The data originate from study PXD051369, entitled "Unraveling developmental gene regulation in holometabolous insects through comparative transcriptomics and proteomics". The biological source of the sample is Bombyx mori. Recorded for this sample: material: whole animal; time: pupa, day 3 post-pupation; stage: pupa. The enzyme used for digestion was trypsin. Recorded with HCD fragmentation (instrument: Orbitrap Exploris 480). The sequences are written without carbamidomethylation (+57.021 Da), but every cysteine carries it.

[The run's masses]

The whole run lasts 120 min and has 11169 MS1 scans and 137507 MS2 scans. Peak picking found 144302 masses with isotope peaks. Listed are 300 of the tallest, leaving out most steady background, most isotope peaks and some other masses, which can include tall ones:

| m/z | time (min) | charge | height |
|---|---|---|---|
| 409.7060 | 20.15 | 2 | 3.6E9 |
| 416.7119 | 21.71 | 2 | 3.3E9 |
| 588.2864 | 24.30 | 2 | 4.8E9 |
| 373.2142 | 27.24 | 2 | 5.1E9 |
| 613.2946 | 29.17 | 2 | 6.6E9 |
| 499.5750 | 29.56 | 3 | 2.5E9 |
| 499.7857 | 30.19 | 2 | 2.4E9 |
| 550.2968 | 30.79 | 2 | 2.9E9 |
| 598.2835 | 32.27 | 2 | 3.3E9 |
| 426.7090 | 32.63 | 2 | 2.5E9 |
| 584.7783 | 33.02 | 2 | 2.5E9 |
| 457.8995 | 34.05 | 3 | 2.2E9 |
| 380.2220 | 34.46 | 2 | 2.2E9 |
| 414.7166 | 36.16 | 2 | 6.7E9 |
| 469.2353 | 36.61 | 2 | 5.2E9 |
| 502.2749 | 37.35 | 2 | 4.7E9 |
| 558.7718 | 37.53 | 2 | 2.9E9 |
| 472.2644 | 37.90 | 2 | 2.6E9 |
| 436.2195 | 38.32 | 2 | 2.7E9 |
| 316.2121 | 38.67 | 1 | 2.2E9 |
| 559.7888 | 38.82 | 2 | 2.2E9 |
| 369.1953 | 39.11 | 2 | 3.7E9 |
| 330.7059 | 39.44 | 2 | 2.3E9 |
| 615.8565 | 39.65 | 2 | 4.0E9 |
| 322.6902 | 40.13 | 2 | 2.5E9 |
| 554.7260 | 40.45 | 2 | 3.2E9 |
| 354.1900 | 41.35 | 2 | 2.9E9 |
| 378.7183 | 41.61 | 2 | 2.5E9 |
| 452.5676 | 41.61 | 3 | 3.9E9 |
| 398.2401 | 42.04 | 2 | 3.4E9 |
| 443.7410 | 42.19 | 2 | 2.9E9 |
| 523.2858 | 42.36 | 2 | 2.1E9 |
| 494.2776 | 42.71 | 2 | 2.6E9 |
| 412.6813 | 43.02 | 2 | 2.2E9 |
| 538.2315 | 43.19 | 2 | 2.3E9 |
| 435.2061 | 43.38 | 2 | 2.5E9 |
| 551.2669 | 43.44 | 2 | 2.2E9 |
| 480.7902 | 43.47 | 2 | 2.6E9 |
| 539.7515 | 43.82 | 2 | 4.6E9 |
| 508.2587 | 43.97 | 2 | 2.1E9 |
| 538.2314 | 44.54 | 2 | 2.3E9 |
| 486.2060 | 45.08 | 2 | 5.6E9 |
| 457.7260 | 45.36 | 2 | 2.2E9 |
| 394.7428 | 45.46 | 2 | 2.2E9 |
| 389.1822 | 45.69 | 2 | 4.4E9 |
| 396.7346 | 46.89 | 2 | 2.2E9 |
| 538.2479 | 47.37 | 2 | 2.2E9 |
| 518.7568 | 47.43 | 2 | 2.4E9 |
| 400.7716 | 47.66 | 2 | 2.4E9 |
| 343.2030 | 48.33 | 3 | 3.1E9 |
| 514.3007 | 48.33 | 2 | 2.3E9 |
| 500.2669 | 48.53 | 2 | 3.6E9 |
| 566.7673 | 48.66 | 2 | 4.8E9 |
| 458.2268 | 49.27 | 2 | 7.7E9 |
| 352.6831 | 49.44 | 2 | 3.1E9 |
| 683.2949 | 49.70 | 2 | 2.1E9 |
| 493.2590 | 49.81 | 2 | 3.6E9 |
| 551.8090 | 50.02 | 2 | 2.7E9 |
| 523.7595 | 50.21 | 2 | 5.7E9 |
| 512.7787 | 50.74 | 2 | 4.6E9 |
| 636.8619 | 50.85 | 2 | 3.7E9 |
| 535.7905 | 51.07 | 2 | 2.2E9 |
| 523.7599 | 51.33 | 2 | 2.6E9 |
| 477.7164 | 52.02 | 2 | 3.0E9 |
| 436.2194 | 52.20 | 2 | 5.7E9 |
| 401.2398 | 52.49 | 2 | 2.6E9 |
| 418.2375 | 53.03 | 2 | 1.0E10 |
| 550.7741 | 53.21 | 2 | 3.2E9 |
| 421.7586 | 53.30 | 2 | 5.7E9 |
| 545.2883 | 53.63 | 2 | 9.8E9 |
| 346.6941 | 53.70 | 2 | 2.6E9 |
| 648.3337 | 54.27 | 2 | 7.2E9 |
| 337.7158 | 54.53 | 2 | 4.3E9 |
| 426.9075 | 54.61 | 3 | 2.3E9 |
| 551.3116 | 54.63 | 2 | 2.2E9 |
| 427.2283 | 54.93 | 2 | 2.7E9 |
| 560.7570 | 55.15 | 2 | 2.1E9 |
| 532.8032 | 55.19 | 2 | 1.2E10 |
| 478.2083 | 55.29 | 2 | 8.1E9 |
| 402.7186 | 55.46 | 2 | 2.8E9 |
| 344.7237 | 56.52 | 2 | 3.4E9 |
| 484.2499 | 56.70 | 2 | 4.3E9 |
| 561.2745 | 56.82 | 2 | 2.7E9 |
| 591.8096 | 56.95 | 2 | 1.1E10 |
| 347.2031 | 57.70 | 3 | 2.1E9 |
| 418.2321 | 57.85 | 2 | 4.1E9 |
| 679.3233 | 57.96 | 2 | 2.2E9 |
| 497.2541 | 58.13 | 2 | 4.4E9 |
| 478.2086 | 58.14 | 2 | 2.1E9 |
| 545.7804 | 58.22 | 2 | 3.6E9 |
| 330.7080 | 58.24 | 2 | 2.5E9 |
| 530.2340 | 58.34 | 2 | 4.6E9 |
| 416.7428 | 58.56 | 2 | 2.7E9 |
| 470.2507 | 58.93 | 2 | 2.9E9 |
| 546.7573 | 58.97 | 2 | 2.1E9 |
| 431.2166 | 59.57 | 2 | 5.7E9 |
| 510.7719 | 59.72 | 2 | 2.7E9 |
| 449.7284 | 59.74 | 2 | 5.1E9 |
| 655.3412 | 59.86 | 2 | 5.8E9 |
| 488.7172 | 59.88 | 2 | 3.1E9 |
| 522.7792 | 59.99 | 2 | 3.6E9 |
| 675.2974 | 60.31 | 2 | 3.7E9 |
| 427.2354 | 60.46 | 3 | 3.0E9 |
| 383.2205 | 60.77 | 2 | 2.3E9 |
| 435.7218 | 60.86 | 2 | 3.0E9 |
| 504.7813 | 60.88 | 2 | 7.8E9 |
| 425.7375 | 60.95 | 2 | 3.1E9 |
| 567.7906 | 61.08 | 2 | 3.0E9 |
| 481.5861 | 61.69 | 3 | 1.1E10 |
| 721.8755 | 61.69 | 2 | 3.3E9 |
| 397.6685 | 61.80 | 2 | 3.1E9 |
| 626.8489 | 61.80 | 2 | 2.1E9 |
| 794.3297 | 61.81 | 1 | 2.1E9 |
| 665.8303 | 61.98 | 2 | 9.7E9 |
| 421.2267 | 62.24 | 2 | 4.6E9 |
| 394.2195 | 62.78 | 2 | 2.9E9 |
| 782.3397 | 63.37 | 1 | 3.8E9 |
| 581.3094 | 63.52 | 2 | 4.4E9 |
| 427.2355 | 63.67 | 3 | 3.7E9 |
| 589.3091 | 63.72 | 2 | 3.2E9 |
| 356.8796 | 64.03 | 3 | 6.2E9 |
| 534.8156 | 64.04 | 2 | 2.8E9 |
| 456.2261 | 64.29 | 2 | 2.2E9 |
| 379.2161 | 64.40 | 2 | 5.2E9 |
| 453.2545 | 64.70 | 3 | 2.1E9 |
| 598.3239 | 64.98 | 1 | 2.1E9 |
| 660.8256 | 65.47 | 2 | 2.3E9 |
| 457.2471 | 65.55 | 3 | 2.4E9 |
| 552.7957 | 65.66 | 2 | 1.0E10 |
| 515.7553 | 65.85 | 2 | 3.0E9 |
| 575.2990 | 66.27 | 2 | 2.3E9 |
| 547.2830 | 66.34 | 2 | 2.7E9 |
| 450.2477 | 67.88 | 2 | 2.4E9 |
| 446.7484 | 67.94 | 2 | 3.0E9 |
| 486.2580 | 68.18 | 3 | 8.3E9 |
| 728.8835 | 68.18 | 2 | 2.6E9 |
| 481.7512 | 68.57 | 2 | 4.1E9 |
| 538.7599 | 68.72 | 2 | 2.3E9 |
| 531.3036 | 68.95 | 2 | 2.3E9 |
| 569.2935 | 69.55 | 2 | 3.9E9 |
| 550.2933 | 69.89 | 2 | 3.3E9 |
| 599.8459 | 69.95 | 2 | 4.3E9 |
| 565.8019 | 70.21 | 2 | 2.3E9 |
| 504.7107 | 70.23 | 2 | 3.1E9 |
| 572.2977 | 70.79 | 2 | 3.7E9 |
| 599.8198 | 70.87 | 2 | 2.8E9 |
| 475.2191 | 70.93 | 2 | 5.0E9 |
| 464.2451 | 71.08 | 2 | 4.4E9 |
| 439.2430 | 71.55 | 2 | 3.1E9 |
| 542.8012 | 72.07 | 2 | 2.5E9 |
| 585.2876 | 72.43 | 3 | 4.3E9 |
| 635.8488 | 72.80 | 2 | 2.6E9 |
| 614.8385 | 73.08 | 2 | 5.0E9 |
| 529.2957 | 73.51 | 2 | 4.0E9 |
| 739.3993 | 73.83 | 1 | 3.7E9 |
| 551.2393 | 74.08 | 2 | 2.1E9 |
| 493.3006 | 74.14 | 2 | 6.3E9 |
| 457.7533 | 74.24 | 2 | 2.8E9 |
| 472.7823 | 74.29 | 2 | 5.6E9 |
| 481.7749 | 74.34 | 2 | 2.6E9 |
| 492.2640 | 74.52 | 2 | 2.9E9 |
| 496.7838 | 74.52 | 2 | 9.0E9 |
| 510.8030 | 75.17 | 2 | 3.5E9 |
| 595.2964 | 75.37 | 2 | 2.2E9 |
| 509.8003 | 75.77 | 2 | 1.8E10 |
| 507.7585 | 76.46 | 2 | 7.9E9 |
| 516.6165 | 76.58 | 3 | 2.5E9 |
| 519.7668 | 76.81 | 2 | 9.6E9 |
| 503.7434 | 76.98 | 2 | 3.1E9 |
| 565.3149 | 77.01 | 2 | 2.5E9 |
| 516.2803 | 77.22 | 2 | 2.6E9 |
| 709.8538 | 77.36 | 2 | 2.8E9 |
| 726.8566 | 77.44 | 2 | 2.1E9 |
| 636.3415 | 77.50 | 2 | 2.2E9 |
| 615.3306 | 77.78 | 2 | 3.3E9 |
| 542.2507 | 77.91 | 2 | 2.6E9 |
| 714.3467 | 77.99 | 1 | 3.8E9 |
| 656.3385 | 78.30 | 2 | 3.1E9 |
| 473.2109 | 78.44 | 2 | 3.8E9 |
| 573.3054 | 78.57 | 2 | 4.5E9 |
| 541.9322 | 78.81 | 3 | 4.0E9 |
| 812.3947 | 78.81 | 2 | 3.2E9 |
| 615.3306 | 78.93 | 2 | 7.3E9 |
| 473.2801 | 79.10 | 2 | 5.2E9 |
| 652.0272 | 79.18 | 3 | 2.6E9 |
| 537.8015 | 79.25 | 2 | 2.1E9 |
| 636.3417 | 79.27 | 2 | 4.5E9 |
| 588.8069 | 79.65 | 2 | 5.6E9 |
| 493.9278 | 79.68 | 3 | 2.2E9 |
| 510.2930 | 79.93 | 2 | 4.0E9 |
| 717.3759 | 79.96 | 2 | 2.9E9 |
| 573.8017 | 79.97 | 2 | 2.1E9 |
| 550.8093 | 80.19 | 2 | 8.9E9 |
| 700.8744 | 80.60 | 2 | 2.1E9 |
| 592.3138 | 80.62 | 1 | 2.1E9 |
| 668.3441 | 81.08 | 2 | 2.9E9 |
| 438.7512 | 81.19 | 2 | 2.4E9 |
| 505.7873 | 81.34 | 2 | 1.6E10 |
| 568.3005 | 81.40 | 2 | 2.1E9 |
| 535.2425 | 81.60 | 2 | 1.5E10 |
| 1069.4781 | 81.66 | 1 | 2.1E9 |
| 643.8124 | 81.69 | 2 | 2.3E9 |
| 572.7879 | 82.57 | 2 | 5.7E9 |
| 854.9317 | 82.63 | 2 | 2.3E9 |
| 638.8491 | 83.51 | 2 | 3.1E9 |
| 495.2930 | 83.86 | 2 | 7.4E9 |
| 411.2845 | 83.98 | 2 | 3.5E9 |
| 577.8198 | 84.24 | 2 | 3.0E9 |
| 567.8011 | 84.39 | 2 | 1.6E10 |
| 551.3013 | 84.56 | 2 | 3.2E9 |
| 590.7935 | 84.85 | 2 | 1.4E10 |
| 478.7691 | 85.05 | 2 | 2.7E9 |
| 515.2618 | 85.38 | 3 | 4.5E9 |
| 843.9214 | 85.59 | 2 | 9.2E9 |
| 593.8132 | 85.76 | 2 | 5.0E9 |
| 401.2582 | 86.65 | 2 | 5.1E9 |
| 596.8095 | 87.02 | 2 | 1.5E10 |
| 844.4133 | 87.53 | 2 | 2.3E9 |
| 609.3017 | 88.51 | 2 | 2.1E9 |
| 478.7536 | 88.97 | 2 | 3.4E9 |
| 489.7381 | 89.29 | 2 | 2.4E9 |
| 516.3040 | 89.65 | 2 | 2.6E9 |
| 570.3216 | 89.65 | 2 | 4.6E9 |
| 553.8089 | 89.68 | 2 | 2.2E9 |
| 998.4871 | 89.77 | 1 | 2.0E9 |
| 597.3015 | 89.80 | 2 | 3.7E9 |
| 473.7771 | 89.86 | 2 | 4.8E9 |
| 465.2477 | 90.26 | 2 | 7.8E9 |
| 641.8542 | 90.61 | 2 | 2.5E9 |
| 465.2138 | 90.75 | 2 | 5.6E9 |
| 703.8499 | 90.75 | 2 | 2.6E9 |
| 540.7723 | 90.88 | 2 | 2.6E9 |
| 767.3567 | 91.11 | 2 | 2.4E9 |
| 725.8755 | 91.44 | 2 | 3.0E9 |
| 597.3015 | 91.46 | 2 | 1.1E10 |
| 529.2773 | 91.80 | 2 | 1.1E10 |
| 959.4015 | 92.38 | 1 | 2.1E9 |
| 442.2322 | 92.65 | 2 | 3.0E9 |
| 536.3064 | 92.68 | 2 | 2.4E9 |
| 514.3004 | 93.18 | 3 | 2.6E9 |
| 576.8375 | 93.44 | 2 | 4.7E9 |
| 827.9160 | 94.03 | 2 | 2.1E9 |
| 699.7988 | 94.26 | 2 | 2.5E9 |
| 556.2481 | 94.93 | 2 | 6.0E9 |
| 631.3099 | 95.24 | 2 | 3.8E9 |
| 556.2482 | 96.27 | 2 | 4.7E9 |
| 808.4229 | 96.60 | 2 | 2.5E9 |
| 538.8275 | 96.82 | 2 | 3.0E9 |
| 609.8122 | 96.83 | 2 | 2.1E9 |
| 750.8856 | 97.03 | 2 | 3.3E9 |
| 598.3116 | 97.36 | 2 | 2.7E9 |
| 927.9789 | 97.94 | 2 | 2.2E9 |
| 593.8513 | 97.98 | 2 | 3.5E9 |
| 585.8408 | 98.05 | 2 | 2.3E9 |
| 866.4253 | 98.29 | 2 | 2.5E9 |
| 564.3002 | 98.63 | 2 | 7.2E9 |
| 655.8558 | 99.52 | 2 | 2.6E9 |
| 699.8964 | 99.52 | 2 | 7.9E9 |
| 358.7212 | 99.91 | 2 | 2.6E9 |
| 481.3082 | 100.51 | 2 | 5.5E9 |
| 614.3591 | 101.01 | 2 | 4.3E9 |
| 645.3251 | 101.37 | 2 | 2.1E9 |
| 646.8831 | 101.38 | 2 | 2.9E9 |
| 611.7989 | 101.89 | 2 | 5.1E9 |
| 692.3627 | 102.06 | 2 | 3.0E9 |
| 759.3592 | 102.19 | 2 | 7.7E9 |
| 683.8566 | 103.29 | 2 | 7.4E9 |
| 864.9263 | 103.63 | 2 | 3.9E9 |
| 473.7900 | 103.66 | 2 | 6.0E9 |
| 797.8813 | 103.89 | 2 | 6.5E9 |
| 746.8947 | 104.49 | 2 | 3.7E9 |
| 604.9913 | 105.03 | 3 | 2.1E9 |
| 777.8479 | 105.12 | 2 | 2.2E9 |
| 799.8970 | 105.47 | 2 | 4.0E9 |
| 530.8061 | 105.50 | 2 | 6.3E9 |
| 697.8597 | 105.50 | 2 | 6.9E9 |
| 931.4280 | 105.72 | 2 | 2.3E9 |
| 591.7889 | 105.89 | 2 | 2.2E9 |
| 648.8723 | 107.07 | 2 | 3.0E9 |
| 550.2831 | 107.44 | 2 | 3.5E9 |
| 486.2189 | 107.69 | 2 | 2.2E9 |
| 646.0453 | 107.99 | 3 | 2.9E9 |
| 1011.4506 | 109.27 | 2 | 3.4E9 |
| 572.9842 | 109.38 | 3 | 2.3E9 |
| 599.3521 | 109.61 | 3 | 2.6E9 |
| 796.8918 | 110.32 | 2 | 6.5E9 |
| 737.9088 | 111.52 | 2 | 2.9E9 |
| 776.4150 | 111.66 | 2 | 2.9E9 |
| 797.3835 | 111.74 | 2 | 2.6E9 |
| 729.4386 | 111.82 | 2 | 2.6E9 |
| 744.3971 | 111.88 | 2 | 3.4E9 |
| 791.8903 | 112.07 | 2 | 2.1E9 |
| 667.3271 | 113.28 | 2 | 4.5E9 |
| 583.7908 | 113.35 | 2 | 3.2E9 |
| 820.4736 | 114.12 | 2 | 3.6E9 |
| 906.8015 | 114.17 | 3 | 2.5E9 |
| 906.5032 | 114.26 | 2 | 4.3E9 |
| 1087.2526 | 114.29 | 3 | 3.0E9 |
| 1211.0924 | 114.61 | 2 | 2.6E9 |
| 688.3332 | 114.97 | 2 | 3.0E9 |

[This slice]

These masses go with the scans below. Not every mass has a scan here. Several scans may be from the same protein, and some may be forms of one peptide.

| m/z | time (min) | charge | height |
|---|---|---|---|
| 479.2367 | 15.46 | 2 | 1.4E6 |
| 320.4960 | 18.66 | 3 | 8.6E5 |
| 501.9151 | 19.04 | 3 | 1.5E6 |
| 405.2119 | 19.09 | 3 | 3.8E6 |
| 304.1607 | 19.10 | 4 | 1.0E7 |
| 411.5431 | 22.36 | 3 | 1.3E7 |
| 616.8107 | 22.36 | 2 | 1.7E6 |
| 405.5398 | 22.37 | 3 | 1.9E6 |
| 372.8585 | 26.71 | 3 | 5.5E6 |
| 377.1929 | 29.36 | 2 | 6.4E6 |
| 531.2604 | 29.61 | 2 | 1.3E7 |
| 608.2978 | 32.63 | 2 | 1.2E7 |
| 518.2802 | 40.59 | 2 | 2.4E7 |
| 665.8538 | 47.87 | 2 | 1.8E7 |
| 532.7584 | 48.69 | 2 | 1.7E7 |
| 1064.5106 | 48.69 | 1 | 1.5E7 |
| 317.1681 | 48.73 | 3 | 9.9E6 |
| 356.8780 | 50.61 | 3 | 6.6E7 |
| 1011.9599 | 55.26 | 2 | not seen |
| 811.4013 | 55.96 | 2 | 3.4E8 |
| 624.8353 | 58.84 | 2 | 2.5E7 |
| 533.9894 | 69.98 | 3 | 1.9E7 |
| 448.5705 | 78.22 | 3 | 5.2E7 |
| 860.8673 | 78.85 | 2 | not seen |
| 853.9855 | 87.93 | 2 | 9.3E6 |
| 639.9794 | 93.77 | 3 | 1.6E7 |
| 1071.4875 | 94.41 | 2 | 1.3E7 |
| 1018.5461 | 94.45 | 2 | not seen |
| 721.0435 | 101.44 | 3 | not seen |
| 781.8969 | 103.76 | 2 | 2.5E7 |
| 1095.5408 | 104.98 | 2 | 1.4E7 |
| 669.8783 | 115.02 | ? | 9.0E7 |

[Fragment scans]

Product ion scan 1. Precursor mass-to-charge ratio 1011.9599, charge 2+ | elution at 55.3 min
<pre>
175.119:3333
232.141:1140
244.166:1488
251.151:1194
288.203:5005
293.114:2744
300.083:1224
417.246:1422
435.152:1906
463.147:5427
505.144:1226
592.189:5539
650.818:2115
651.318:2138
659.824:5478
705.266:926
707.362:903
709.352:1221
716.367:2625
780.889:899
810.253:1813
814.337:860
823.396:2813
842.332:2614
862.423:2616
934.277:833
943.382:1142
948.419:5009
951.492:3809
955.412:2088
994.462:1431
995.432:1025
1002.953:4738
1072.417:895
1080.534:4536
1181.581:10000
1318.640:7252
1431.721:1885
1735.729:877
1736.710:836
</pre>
Peak annotations: none
Sequence: unknown

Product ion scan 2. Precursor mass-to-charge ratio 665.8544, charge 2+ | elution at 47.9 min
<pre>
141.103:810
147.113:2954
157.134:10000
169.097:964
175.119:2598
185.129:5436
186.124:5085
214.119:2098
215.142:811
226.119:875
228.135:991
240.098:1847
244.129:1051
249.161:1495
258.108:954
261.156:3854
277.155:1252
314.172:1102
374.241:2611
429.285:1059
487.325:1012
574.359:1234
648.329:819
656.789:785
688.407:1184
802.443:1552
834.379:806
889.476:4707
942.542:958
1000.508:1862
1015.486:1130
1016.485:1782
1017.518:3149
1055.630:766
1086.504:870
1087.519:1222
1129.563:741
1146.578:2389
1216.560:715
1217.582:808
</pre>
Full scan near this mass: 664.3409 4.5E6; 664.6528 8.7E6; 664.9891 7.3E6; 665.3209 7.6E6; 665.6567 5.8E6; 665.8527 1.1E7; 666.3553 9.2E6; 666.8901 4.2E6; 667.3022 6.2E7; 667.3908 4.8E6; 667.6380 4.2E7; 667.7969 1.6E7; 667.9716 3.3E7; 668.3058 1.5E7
Peak annotations:
147.113  y1
261.156  y2
374.241  y3
487.325  y4
574.359  y5
688.407  y6
802.443  y7
889.476  y8
1146.578  y10
185.129  b2
314.172  b3
244.129  y2-NH3
1000.508  y9-NH3
157.134  a2
228.135  int. LN
240.098  int. EQ-H2O
258.108  int. EQ
Sequence: ALEQSNNSLLNK, 99%

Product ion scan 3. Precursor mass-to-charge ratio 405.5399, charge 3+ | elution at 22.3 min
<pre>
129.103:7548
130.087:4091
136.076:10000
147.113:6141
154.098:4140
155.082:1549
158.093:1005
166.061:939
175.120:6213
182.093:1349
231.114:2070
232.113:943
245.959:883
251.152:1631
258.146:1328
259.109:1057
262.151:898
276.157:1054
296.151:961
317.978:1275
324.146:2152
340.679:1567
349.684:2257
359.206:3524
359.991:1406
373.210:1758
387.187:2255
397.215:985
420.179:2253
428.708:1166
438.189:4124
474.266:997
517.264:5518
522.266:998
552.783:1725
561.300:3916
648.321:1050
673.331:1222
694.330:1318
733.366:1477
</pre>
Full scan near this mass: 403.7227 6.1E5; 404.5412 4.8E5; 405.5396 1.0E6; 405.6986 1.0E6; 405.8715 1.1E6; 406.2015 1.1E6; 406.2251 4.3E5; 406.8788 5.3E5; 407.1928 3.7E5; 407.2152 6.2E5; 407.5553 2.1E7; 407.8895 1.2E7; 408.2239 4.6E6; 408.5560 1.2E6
Peak annotations: none
Sequence: unidentified

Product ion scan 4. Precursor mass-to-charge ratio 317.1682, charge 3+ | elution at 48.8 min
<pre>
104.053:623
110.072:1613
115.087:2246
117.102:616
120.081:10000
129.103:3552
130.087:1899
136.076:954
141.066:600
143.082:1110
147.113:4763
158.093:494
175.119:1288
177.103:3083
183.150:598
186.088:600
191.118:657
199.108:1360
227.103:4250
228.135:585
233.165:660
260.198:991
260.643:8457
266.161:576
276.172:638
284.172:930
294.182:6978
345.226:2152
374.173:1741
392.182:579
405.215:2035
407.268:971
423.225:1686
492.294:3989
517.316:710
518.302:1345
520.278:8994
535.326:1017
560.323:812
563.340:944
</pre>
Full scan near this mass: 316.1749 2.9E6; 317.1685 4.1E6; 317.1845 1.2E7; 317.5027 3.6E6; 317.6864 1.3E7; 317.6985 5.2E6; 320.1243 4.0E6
Peak annotations:
147.113  y1
284.172  y2
560.323  y4
129.103  y1-H2O
130.087  y1-NH3
266.161  y2-H2O
177.103  a2
110.072  immonium H
120.081  immonium F
136.076  immonium Y
Sequence: GFANYLHK, 90%

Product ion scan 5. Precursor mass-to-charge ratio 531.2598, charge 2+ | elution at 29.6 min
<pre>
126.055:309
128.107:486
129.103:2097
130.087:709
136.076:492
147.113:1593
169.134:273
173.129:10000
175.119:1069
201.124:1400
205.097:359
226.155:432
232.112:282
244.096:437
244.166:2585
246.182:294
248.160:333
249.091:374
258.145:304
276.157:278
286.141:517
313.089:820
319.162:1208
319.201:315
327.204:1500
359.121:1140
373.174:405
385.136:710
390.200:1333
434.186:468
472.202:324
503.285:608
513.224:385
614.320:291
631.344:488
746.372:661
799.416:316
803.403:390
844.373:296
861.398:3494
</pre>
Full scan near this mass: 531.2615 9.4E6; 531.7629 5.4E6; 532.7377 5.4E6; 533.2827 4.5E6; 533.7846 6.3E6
Peak annotations:
147.113  y1
276.157  y2
390.200  y3
503.285  y4
631.344  y5
746.372  y6
861.398  y7
201.124  b2
129.103  y1-H2O
130.087  y1-NH3
258.145  y2-H2O
373.174  y3-NH3
614.320  y5-NH3
844.373  y7-NH3
173.129  a2
244.096  int. DQ
359.121  int. DDQ
472.202  int. DDQI
Sequence: TVDDQINEK, 99%

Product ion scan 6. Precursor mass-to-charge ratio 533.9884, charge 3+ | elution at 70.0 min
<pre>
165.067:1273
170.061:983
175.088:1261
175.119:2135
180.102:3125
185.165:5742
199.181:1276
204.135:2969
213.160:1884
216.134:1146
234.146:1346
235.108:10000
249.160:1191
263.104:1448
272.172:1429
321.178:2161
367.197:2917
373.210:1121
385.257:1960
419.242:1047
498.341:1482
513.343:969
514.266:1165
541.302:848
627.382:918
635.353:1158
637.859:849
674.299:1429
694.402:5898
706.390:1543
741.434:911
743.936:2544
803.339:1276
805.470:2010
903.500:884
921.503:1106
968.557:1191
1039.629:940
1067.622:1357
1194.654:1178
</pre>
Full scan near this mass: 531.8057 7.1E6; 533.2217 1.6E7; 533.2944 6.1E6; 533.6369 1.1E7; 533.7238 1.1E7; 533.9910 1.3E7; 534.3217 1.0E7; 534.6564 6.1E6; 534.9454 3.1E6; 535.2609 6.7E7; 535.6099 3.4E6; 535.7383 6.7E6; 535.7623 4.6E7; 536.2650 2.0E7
Peak annotations:
234.146  y2
321.178  y3
637.859  y12^2
694.402  y13^2
743.936  y14^2
213.160  b2
1067.622  b10
216.134  y2-H2O
185.165  a2
1039.629  a10
Sequence: IVLNRPSSISLVSSK, 90%
Apparently also in the isolation window: IYKPLNENEILPR, charge 3, m/z 533.64; its peaks: y1 175.119, y2 272.172, y3 385.257, y4 498.341, y5 627.382, y10 1194.654

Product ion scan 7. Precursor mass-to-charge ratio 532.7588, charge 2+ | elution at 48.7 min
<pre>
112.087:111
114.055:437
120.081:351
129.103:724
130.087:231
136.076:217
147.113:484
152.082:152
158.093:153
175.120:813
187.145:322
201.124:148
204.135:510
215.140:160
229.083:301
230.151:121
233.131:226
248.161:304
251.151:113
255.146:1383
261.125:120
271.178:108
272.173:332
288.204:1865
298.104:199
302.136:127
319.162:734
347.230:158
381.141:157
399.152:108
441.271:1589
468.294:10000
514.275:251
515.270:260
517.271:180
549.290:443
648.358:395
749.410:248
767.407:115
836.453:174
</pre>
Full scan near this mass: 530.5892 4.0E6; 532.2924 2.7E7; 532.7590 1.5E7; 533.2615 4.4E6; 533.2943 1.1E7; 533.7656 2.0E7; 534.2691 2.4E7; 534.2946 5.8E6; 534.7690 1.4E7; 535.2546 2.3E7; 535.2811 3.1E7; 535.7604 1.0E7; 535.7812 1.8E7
Peak annotations:
147.113  y1
248.161  y2
347.230  y3
549.290  y5
648.358  y6
749.410  y7
114.055  b1
229.083  b2
129.103  y1-H2O
130.087  y1-NH3
230.151  y2-H2O
298.104  b3-H2O
399.152  b4-H2O
Sequence: [+42.0106]-ADSTVSDVTK, 90%

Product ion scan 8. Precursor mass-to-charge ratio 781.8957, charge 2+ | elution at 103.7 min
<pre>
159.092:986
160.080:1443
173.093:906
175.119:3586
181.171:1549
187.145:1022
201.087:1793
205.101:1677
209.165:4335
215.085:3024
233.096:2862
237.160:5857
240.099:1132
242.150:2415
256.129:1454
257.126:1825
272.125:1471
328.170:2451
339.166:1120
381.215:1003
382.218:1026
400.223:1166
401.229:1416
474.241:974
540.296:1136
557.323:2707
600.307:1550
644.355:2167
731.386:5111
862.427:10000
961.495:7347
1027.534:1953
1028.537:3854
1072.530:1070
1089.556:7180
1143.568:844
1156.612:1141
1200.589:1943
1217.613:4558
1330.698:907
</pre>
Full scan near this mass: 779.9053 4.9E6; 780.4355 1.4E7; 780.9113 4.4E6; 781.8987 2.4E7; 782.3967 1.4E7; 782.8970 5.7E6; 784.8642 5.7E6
Peak annotations:
175.119  y1
557.323  y4
644.355  y5
731.386  y6
862.427  y7
961.495  y8
1089.556  y9
1217.613  y10
1330.698  y11
233.096  b2
474.241  b4
540.296  y4-NH3
1072.530  y9-NH3
1200.589  y10-NH3
600.307  y10-H2O^2
215.085  b2-H2O
328.170  b3-H2O
205.101  a2
242.150  int. IQ
257.126  int. QQ
272.125  int. SSP
159.092  immonium W
Sequence: MTIQQVMSSPWVR, 99%

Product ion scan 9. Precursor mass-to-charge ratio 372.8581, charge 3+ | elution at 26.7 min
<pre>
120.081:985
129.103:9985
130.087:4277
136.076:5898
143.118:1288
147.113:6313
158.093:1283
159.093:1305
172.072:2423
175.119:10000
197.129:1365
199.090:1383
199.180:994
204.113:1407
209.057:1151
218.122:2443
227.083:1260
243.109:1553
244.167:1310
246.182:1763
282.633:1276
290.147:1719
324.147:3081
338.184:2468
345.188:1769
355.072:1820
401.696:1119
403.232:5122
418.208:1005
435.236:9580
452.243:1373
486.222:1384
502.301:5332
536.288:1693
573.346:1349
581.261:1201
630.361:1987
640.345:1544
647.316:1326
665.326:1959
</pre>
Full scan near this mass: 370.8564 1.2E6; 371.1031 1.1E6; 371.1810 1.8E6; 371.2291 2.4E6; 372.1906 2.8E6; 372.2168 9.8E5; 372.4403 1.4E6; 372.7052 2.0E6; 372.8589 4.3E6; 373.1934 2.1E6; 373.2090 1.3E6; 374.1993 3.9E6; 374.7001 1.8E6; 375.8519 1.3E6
Peak annotations:
175.119  y1
338.184  y2
435.236  y3
218.122  y3^2
536.288  y4
665.326  y5
401.696  y6^2
158.093  b2^2
452.243  b3
418.208  y3-NH3
647.316  y5-H2O
486.222  y7-NH3^2
282.633  b4-NH3^2
324.147  int. WH
136.076  immonium Y
159.093  immonium W
Sequence: KWHETPYR, 99%
Apparently also in the isolation window: NGAVIDR, charge 2, m/z 372.71; its peaks: b2 172.072, b3 243.109, y2 290.147, y3 403.232, y4 502.301, y6 630.361

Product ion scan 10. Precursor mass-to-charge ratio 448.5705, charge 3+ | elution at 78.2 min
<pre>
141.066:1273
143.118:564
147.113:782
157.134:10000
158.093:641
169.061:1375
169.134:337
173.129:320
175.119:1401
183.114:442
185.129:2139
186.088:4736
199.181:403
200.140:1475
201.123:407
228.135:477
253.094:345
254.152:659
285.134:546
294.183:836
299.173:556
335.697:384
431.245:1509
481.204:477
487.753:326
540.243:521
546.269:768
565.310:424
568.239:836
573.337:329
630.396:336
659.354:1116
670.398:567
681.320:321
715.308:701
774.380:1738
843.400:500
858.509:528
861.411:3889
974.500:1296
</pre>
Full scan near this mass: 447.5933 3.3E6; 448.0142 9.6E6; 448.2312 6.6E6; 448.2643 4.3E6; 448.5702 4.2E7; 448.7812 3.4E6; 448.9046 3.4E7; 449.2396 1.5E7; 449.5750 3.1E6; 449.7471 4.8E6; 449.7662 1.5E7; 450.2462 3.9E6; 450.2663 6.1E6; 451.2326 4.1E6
Peak annotations:
147.113  y1
294.183  y2
431.245  y3
546.269  y4
659.354  y5
774.380  y6
861.411  y7
974.500  y8
487.753  y8^2
185.129  b2
843.400  y7-H2O
157.134  a2
158.093  int. AN-CO
173.129  int. LS-CO
183.114  int. LS-H2O
186.088  int. AN
200.140  int. NL-CO
201.123  int. LS
228.135  int. NL
253.094  int. DH
285.134  int. HF
299.173  int. IAN
481.204  int. DLDH
Sequence: AIANLSDLDHFK, 99%

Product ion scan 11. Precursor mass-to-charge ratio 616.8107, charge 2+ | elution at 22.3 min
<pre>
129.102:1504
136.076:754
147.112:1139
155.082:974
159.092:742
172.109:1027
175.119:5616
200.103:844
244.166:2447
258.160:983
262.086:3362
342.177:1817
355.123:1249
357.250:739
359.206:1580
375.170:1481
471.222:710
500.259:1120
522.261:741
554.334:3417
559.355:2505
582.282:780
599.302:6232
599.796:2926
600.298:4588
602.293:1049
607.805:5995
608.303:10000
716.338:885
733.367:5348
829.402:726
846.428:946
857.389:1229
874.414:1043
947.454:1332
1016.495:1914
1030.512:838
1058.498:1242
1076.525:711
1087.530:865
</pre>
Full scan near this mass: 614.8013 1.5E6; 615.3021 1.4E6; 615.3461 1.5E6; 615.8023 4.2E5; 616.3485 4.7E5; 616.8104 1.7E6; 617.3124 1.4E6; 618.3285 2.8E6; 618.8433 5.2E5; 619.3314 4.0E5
Peak annotations:
175.119  y1
359.206  y3
522.261  y4
733.367  y6
200.103  b2
500.259  b5
874.414  b8
1058.498  b10
342.177  y3-NH3
716.338  y6-NH3
1016.495  y9-NH3
1087.530  y10-NH3
857.389  b8-NH3
172.109  a2
846.428  a8
1030.512  a10
607.805  precursor-H2O^2
608.303  precursor-NH3^2
136.076  immonium Y
Sequence: QAGSRPNYPSR, 99%

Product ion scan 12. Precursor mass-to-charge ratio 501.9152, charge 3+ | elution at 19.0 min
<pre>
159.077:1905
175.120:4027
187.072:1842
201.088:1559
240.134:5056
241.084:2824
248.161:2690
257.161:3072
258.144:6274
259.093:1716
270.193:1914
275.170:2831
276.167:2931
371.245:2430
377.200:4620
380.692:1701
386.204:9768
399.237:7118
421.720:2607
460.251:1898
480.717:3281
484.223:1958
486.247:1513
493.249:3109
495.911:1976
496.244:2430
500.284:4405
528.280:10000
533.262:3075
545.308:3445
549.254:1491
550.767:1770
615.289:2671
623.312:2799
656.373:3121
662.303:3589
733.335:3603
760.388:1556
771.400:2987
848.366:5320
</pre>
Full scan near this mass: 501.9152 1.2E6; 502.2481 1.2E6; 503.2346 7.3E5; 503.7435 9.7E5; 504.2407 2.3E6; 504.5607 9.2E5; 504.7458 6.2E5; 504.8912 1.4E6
Peak annotations:
275.170  y2
533.262  y4
662.303  y5
733.335  y6
848.366  y7
270.193  b2
399.237  b3
528.280  b4
656.373  b5
771.400  b6
386.204  b6^2
421.720  b7^2
486.247  b8^2
550.767  b9^2
615.289  b10^2
257.161  y2-H2O
258.144  y2-NH3
377.200  b6-H2O^2
371.245  a3
500.284  a4
495.911  precursor-H2O^3
496.244  precursor-NH3^3
159.077  int. DA-CO
187.072  int. DA
201.088  int. AE
241.084  int. EE-H2O
259.093  int. EE
Sequence: RLEEKDAEEEQK, 99%

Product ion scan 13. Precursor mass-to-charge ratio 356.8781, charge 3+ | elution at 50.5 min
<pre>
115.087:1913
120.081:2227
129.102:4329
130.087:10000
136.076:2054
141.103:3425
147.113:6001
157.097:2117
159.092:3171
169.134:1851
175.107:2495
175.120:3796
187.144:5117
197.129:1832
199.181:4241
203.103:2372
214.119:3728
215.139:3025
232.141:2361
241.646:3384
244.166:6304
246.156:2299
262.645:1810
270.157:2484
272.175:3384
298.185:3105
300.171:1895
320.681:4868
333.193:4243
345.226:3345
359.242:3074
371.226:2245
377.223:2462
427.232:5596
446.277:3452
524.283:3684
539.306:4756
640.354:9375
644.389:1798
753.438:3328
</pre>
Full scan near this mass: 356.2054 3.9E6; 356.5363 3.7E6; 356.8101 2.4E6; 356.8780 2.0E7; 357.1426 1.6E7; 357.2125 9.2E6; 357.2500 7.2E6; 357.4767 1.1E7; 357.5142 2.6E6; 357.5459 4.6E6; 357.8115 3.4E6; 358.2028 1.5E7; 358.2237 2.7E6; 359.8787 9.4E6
Peak annotations: none
Sequence: not identified

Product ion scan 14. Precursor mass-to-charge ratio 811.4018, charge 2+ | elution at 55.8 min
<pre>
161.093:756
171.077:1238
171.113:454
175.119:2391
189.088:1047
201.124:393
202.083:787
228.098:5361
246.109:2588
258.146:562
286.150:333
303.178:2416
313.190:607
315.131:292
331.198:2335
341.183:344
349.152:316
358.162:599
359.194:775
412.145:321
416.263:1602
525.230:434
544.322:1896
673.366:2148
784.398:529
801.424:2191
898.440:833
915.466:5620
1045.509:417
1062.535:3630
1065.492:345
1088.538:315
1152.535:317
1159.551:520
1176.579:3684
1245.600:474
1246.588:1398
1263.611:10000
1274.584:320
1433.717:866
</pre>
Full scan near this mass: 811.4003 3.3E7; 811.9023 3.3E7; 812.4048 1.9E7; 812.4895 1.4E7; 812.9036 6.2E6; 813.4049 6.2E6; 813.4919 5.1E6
Peak annotations:
175.119  y1
303.178  y2
416.263  y3
544.322  y4
673.366  y5
801.424  y6
915.466  y7
1062.535  y8
1176.579  y9
1263.611  y10
201.124  b2
258.146  b3
359.194  b4
286.150  y2-NH3
784.398  y6-NH3
898.440  y7-NH3
1045.509  y8-NH3
1159.551  y9-NH3
1245.600  y10-H2O
1246.588  y10-NH3
341.183  b4-H2O
331.198  a4
161.093  int. TS-CO
171.077  int. TS-H2O
171.113  int. IG
189.088  int. TS
202.083  int. SN
228.098  int. GTS-H2O
246.109  int. GTS
349.152  int. SNF
Sequence: SIGTSNFNQEQIQR, 75%

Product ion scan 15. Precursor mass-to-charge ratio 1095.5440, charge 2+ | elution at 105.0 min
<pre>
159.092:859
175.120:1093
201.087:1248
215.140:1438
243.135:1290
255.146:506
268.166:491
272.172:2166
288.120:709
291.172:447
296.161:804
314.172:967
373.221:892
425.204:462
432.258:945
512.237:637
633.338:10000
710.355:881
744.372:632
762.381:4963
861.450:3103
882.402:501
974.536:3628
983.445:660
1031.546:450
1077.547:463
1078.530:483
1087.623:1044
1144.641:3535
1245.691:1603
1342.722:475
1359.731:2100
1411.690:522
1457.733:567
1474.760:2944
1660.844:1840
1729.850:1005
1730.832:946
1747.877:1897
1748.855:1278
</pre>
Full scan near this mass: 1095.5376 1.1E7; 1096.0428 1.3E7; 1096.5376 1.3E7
Peak annotations:
175.120  y1
272.172  y2
373.221  y3
633.338  y5
762.381  y6
861.450  y7
974.536  y8
1087.623  y9
1144.641  y10
1245.691  y11
1359.731  y12
1474.760  y13
1660.844  y14
1747.877  y15
243.135  b2
314.172  b3
255.146  y2-NH3
744.372  y6-H2O
1457.733  y13-NH3
1729.850  y15-H2O
1730.832  y15-NH3
296.161  b3-H2O
425.204  b4-H2O
512.237  b5-H2O
1411.690  b13-NH3
215.140  a2
201.087  int. AE
288.120  int. AES
159.092  immonium W
Sequence: ELAESWDNTGLLVEPYTPR, 99%

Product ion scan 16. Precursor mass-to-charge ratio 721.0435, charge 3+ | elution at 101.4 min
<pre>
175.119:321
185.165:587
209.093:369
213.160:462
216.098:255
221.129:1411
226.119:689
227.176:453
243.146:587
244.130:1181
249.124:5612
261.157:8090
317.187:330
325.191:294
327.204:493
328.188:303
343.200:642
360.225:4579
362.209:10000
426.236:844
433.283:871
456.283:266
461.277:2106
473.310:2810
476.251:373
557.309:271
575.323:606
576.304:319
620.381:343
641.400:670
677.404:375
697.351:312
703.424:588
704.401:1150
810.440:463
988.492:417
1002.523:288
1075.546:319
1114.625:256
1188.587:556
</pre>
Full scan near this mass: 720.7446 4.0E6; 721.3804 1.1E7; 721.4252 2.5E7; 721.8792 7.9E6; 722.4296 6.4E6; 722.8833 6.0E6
Peak annotations:
641.400  y6
1075.546  y10
697.351  b6
810.440  b7
Sequence: DIKPENLLYSSMEPNAVLK, 55%

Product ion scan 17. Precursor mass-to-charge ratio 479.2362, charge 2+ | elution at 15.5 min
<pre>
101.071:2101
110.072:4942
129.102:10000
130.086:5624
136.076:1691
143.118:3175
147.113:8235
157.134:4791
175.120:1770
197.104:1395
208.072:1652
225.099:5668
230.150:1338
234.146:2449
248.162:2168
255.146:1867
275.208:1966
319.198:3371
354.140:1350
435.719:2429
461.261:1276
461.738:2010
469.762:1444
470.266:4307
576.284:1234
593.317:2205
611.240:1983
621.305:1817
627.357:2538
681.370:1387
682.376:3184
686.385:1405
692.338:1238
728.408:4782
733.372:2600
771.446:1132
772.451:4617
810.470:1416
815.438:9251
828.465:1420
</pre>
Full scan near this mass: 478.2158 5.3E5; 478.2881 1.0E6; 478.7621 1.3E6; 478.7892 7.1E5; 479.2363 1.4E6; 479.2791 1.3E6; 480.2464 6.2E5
Peak annotations:
147.113  y1
234.146  y2
733.372  y6
435.719  y7^2
225.099  b2
354.140  b3
611.240  b5
129.102  y1-H2O
130.086  y1-NH3
197.104  a2
101.071  immonium Q
110.072  immonium H
Sequence: SHEEQISK, 99%

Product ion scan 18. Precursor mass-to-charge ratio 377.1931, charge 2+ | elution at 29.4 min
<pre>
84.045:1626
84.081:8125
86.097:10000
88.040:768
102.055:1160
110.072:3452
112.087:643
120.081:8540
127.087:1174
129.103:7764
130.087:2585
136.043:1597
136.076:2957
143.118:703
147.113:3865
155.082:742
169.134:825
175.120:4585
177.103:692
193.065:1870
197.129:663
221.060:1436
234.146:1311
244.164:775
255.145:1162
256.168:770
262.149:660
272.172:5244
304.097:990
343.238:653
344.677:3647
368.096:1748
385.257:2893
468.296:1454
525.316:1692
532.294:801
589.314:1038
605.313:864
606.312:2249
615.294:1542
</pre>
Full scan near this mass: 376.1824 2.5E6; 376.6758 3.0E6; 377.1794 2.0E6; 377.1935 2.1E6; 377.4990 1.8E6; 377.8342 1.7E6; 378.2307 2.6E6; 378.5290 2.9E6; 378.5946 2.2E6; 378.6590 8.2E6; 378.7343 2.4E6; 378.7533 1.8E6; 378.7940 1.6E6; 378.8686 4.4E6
Peak annotations:
147.113  y1
234.146  y2
606.312  y6
129.103  y1-H2O
130.087  y1-NH3
177.103  a2
84.045  immonium E-H2O
84.081  immonium K-NH3
102.055  immonium E
120.081  immonium F
Sequence: FGESVSK, 45%

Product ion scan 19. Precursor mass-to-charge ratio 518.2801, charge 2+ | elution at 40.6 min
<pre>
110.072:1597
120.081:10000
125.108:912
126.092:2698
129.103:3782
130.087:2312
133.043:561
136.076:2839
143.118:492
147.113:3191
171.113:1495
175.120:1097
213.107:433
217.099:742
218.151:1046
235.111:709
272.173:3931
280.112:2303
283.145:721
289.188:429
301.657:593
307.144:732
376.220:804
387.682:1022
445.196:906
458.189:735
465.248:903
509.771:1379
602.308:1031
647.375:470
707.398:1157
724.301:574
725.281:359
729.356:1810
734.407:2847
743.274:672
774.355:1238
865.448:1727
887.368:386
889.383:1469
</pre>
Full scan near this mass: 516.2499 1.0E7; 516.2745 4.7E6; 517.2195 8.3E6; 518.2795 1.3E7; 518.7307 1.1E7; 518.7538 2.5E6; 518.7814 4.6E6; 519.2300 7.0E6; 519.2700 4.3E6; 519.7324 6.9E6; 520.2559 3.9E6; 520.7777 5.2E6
Peak annotations:
147.113  y1
376.220  y4
647.375  y7
734.407  y8
865.448  y9
171.113  b2
129.103  y1-H2O
130.087  y1-NH3
143.118  a2
509.771  precursor-NH3^2
Sequence: GIMSVATAASK, 95%

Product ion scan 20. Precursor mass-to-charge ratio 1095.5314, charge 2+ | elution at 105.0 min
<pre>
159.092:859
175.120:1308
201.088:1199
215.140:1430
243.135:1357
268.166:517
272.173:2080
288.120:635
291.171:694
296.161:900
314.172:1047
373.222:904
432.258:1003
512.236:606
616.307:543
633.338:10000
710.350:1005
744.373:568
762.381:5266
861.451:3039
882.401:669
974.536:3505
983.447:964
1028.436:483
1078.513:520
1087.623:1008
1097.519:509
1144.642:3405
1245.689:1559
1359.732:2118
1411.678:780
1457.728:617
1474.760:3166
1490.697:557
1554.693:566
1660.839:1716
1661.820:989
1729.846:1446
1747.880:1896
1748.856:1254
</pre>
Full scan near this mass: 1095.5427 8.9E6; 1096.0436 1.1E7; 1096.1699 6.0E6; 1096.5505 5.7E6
Same precursor as scan 15 and at about the same time. Shared peaks include that scan's y8, y9, y10, y11, y12, y13, y14 and y15.
Peak annotations:
175.120  y1
272.173  y2
373.222  y3
633.338  y5
762.381  y6
861.451  y7
974.536  y8
1087.623  y9
1144.642  y10
1245.689  y11
1359.732  y12
1474.760  y13
1660.839  y14
1747.880  y15
243.135  b2
314.172  b3
616.307  y5-NH3
744.373  y6-H2O
1457.728  y13-NH3
296.161  b3-H2O
512.236  b5-H2O
1028.436  b9-H2O
1411.678  b13-NH3
215.140  a2
201.088  int. AE
288.120  int. AES
159.092  immonium W
Sequence: ELAESWDNTGLLVEPYTPR, 90%

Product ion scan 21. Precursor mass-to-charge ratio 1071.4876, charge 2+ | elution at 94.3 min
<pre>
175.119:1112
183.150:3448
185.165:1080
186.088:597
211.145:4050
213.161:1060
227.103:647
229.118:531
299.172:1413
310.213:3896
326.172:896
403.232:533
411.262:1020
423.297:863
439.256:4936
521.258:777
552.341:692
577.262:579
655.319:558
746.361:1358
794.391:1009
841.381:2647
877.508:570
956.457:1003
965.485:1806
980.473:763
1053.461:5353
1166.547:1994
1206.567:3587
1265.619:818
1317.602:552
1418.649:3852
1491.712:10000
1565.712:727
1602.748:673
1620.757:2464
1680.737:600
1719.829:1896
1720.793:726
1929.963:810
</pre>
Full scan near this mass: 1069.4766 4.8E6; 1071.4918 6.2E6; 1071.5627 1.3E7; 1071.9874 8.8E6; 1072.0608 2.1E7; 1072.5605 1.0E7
Peak annotations:
521.258  y5
794.391  y8
980.473  y9
1206.567  y11
1418.649  y13
1565.712  y14
1680.737  y15
299.172  b3
577.262  b5
Sequence: LGQYDFPDPEWSSVSSEAK, 90%
Apparently also in the isolation window: IVPIVEPEVLPDGEHDLDR, charge 2, m/z 1071.56; its peaks: y1 175.119, b2 213.161, b3 310.213, y3 403.232, b4 423.297, y5 655.319, y7 841.381, b8 877.508, y9 1053.461, y10 1166.547, y11 1265.619, y13 1491.712, y14 1620.757, y15 1719.829, y17 1929.963

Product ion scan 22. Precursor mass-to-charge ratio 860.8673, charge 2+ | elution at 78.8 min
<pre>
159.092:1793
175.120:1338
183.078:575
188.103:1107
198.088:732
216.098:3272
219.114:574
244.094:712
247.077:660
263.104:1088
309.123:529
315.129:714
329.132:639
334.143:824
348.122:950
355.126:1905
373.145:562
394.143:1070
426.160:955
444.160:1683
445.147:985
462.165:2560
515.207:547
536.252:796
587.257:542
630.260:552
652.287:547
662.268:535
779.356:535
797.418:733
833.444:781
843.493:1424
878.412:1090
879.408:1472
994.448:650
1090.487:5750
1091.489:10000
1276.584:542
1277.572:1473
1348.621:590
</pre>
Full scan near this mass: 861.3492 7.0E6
Peak annotations:
175.120  y1
536.252  y4
878.412  y7
1090.487  y9
1276.584  y10
373.145  b4
630.260  b6
183.078  b2-H2O
355.126  b4-H2O
426.160  b5-H2O
244.094  int. AGD
315.129  int. AGDA
159.092  immonium W
879.408  y7 13C
1091.489  y9 13C
Sequence: EAGDAWPDVQDEMTR isolated at M+1, 90%

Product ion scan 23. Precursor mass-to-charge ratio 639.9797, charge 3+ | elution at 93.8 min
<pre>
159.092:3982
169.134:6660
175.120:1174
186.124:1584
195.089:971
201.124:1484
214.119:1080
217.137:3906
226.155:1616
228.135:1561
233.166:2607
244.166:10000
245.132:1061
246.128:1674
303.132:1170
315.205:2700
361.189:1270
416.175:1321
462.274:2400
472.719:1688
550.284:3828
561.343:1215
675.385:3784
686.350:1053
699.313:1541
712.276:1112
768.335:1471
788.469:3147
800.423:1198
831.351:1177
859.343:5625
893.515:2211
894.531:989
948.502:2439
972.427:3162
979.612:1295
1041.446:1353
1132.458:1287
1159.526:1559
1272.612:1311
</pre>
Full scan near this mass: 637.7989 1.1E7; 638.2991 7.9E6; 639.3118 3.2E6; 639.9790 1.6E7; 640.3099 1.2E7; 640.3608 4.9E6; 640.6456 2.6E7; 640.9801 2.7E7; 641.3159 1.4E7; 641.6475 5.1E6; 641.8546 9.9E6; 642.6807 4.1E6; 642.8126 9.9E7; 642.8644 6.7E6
Peak annotations:
175.120  y1
550.284  y4
800.423  y6
1159.526  y9
1272.612  y10
686.350  y11^2
245.132  b2
217.137  a2
Sequence: LMSSGAVIEDDHIPFMR, 90%

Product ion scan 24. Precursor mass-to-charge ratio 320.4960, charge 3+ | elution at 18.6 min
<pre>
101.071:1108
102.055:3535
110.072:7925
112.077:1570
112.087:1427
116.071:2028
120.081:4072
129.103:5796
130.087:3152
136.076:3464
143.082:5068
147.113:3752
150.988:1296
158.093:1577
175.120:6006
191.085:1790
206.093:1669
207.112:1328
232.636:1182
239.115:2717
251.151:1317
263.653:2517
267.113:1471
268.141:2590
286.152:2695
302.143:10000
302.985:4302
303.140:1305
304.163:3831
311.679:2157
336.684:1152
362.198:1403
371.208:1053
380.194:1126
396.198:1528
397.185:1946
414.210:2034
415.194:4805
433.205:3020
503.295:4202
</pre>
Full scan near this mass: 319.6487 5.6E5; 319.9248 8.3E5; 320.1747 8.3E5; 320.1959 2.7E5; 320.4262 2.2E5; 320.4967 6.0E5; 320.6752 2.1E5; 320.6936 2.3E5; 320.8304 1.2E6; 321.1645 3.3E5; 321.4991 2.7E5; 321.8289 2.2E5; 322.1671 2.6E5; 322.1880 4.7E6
Peak annotations:
175.120  y1
503.295  y4
371.208  y6^2
158.093  y1-NH3
286.152  y2-NH3
311.679  y5-H2O^2
362.198  y6-H2O^2
191.085  a2
101.071  immonium Q
110.072  immonium H
112.087  immonium R-NH3
Sequence: SMTHTVQR, 65%

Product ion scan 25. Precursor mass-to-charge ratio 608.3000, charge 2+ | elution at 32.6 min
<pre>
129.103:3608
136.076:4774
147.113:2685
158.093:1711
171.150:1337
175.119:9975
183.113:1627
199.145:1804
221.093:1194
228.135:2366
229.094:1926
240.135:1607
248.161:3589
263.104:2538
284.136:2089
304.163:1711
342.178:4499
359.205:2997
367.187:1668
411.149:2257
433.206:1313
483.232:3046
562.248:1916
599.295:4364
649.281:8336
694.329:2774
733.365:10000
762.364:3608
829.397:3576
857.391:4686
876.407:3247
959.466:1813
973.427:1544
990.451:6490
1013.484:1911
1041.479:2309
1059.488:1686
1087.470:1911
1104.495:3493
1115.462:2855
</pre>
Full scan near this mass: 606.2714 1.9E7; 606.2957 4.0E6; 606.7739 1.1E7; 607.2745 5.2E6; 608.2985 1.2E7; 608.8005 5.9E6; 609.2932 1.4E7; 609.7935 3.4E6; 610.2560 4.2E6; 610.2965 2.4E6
Against scan 11, the neutral mass is about 17.02 Da lighter. Recurring here: scan 11's y1, y3 and y6. Moved by the same mass: scan 11's b5 to 483.232, b8 to 857.391, b10 to 1041.479.
Peak annotations:
175.119  y1
359.205  y3
733.365  y6
367.187  y6^2
483.232  b5
694.329  b7
857.391  b8
1041.479  b10
158.093  y1-NH3
342.178  y3-NH3
959.466  y8-NH3
829.397  a8
1013.484  a10
599.295  precursor-H2O^2
136.076  immonium Y
Sequence: [-17.0265]-QAGSRPNYPSR, 90%

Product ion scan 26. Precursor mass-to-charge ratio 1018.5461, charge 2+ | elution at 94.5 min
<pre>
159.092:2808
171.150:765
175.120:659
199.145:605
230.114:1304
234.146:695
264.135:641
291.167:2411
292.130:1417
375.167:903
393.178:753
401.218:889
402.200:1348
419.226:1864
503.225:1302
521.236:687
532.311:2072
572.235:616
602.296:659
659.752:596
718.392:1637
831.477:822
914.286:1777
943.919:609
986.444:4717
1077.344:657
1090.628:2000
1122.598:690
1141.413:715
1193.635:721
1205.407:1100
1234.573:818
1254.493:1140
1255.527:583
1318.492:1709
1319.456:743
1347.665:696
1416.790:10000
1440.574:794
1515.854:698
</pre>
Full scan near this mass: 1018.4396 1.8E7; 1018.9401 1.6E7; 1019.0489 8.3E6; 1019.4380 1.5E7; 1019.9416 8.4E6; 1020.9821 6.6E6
Peak annotations:
175.120  y1
1090.628  y9
1416.790  y12
1515.854  y13
292.130  b2
393.178  b3
521.236  b4
375.167  b3-H2O
503.225  b4-H2O
602.296  b5-H2O
264.135  a2
Sequence: QYTQVPQTPLYTNTLLR, 90%

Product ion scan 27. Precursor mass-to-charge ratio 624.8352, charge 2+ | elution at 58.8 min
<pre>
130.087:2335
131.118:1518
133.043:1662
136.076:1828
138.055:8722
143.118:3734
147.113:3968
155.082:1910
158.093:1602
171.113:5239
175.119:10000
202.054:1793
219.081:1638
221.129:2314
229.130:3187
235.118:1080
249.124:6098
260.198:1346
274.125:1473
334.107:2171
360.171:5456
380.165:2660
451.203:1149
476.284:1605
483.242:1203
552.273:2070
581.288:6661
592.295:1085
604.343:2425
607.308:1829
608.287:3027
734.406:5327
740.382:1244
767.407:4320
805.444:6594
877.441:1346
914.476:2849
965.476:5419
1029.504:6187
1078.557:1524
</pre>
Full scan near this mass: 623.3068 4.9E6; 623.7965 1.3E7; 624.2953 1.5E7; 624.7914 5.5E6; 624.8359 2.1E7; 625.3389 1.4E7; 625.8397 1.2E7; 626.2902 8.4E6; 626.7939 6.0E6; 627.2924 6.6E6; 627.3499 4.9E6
Peak annotations:
147.113  y1
260.198  y2
734.406  y8
805.444  y9
965.476  y10
483.242  y10^2
1078.557  y11
171.113  b2
130.087  y1-NH3
143.118  a2
133.043  immonium C(cam)
Sequence: VALCAGSGSSVLK, 99%

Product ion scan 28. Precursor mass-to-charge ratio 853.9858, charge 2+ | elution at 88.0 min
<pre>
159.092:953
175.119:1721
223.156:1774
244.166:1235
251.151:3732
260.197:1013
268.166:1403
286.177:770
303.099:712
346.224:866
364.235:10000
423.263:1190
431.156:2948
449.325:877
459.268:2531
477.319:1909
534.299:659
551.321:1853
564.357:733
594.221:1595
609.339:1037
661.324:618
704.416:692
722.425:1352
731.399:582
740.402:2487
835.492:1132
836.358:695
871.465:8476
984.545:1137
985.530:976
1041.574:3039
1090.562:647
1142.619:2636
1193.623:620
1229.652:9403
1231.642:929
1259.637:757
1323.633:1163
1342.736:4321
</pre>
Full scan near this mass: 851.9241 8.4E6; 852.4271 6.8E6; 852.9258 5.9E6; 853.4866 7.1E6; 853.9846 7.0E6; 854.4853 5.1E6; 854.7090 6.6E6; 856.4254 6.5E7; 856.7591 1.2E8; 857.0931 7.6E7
Peak annotations:
175.119  y1
459.268  y4
661.324  y6
871.465  y8
984.545  y9
1041.574  y10
1142.619  y11
1229.652  y12
1342.736  y13
740.402  y14^2
364.235  b3
477.319  b4
564.357  b5
722.425  b7
731.399  y14-H2O^2
346.224  b3-H2O
704.416  b7-H2O
449.325  a4
223.156  int. LH-CO
251.151  int. LH
268.166  int. GIP
Sequence: LLHLSTGIPLSDAVNR isolated at M+1, 99%

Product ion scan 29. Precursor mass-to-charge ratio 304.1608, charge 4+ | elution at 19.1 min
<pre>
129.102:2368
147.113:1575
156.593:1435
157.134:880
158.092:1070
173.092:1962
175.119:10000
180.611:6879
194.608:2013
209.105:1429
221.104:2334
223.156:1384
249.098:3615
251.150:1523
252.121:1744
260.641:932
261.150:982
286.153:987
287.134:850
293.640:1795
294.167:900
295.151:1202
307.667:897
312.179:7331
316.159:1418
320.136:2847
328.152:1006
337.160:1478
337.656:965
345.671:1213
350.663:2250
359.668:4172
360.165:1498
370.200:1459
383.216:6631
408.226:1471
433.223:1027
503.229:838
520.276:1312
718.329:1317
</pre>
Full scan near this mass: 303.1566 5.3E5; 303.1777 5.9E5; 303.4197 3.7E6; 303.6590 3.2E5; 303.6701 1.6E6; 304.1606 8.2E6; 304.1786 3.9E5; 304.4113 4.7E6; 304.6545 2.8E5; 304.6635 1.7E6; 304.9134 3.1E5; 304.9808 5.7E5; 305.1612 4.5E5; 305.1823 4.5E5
Peak annotations:
175.119  y1
312.179  y2
156.593  y2^2
383.216  y3
251.150  b2
194.608  b3^2
252.121  b4^2
718.329  b6
359.668  b6^2
158.092  y1-NH3
294.167  y2-H2O
295.151  y2-NH3
370.200  b3-H2O
293.640  b5-H2O^2
350.663  b6-H2O^2
223.156  a2
209.105  int. AH
Sequence: HLHDTNIAHR, 99%

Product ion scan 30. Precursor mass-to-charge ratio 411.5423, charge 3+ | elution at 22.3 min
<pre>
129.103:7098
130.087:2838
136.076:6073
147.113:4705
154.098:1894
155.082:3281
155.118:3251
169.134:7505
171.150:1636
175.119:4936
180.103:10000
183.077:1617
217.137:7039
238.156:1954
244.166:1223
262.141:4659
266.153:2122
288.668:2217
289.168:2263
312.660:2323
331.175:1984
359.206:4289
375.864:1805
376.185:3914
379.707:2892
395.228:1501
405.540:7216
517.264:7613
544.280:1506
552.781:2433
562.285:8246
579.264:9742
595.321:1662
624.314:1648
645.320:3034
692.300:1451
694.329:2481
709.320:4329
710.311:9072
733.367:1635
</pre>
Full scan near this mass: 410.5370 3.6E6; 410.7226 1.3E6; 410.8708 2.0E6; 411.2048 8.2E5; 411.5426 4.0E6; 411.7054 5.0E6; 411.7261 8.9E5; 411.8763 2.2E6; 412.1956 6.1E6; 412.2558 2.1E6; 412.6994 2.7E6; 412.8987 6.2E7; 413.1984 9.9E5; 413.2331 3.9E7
The same neutral mass as scan 11, at another charge and at about the same time. Shared peaks include scan 11's y1, y3 and y6.
Peak annotations:
175.119  y1
359.206  y3
180.103  y3^2
733.367  y6
517.264  y9^2
552.781  y10^2
183.077  b2-NH3
694.329  b7-NH3
405.540  precursor-H2O^3
136.076  immonium Y
Sequence: QAGSRPNYPSR, 99%

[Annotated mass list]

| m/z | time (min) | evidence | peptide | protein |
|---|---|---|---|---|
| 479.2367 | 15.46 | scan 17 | SHEEQISK | Clathrin light chain (A0A8R1WHL9) |
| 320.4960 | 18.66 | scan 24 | SMTHTVQR (uncertain) | NIF3-like protein 1 (A0A8R2G9U6), if the peptide is right |
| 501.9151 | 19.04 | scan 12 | RLEEKDAEEEQK | Clathrin light chain (A0A8R1WHL9) |
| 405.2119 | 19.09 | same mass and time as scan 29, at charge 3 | HLHDTNIAHR | non-specific serine/threonine protein kinase (A0A8R2GBX9) |
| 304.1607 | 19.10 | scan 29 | HLHDTNIAHR | non-specific serine/threonine protein kinase (A0A8R2GBX9) |
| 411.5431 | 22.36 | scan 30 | QAGSRPNYPSR | Clathrin light chain (A0A8R1WHL9) |
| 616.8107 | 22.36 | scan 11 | QAGSRPNYPSR | Clathrin light chain (A0A8R1WHL9) |
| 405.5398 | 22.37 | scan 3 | unassigned | - |
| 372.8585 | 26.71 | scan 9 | KWHETPYR | Glutaminyl-peptide cyclotransferase (A0A8R2GA92) |
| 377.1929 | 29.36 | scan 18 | FGESVSK (only a guess) | SAP domain-containing protein (A0A8R2AWH9), if the peptide is right |
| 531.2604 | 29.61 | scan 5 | TVDDQINEK | SAP domain-containing protein (A0A8R2AWH9) |
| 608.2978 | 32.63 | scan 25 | [-17.0265]-QAGSRPNYPSR | Clathrin light chain (A0A8R1WHL9) |
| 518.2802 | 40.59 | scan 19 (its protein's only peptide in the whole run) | GIMSVATAASK | Hypothetical gag polyprotein homolog (R1) (Q7M3N5) (rests on one peptide) |
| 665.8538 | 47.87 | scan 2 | ALEQSNNSLLNK | non-specific serine/threonine protein kinase (A0A8R2GBX9) |
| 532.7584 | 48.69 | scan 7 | [+42.0106]-ADSTVSDVTK | SAP domain-containing protein (A0A8R2AWH9) |
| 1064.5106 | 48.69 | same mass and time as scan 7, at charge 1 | [+42.0106]-ADSTVSDVTK | SAP domain-containing protein (A0A8R2AWH9) |
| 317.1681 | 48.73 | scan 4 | GFANYLHK | NIF3-like protein 1 (A0A8R2G9U6) |
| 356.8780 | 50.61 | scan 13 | unassigned | - |
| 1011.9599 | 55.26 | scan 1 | unassigned | - |
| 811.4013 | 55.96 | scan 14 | SIGTSNFNQEQIQR (uncertain) | - |
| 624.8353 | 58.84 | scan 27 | VALCAGSGSSVLK | NIF3-like protein 1 (A0A8R2G9U6) |
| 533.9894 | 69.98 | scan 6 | IVLNRPSSISLVSSK | SAP domain-containing protein (A0A8R2AWH9) |
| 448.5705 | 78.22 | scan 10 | AIANLSDLDHFK | Glutaminyl-peptide cyclotransferase (A0A8R2GA92) |
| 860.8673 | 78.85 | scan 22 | EAGDAWPDVQDEMTR isolated at M+1 | non-specific serine/threonine protein kinase (A0A8R2GBX9) |
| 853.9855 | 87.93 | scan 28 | LLHLSTGIPLSDAVNR isolated at M+1 | NIF3-like protein 1 (A0A8R2G9U6) |
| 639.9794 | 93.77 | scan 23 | LMSSGAVIEDDHIPFMR | Glutaminyl-peptide cyclotransferase (A0A8R2GA92) |
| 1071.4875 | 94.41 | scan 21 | LGQYDFPDPEWSSVSSEAK | non-specific serine/threonine protein kinase (A0A8R2GBX9) |
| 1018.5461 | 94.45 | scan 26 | QYTQVPQTPLYTNTLLR | non-specific serine/threonine protein kinase (A0A8R2GBX9) |
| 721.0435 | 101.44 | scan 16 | DIKPENLLYSSMEPNAVLK (uncertain) | non-specific serine/threonine protein kinase (A0A8R2GBX9), if the peptide is right |
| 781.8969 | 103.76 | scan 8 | MTIQQVMSSPWVR | non-specific serine/threonine protein kinase (A0A8R2GBX9) |
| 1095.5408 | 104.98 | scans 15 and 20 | ELAESWDNTGLLVEPYTPR | NIF3-like protein 1 (A0A8R2G9U6) |
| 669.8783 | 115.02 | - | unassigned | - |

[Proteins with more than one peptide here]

- Scans 2, 8, 21, 22, 26 and 29: 6 peptides of non-specific serine/threonine protein kinase (A0A8R2GBX9). These scans cover residues 130-139, 236-254, 269-313 and 331-342 of its 349 residues. Scan 16 may belong here too.
- Scans 4, 15, 20, 27 and 28: 4 peptides of NIF3-like protein 1 (767622, A0A8R2G9U6). These scans cover residues 50-68, 172-187, 214-226 and 268-275 of its 296 residues. Scan 24 may belong here too.
- Scans 5, 6 and 7: 3 peptides of SAP domain-containing protein (101743238, A0A8R2AWH9). These scans cover residues 2-11 and 131-154 of its 263 residues. Scan 18 may belong here too.
- Scans 9, 10 and 23: 3 peptides of Glutaminyl-peptide cyclotransferase (A0A8R2GA92). These scans cover residues 44-55, 201-208 and 275-291 of its 342 residues.
- Scans 11, 12, 17, 25 and 30: 3 peptides of Clathrin light chain (A0A8R1WHL9). These scans cover residues 101-112, 130-137 and 196-206 of its 211 residues.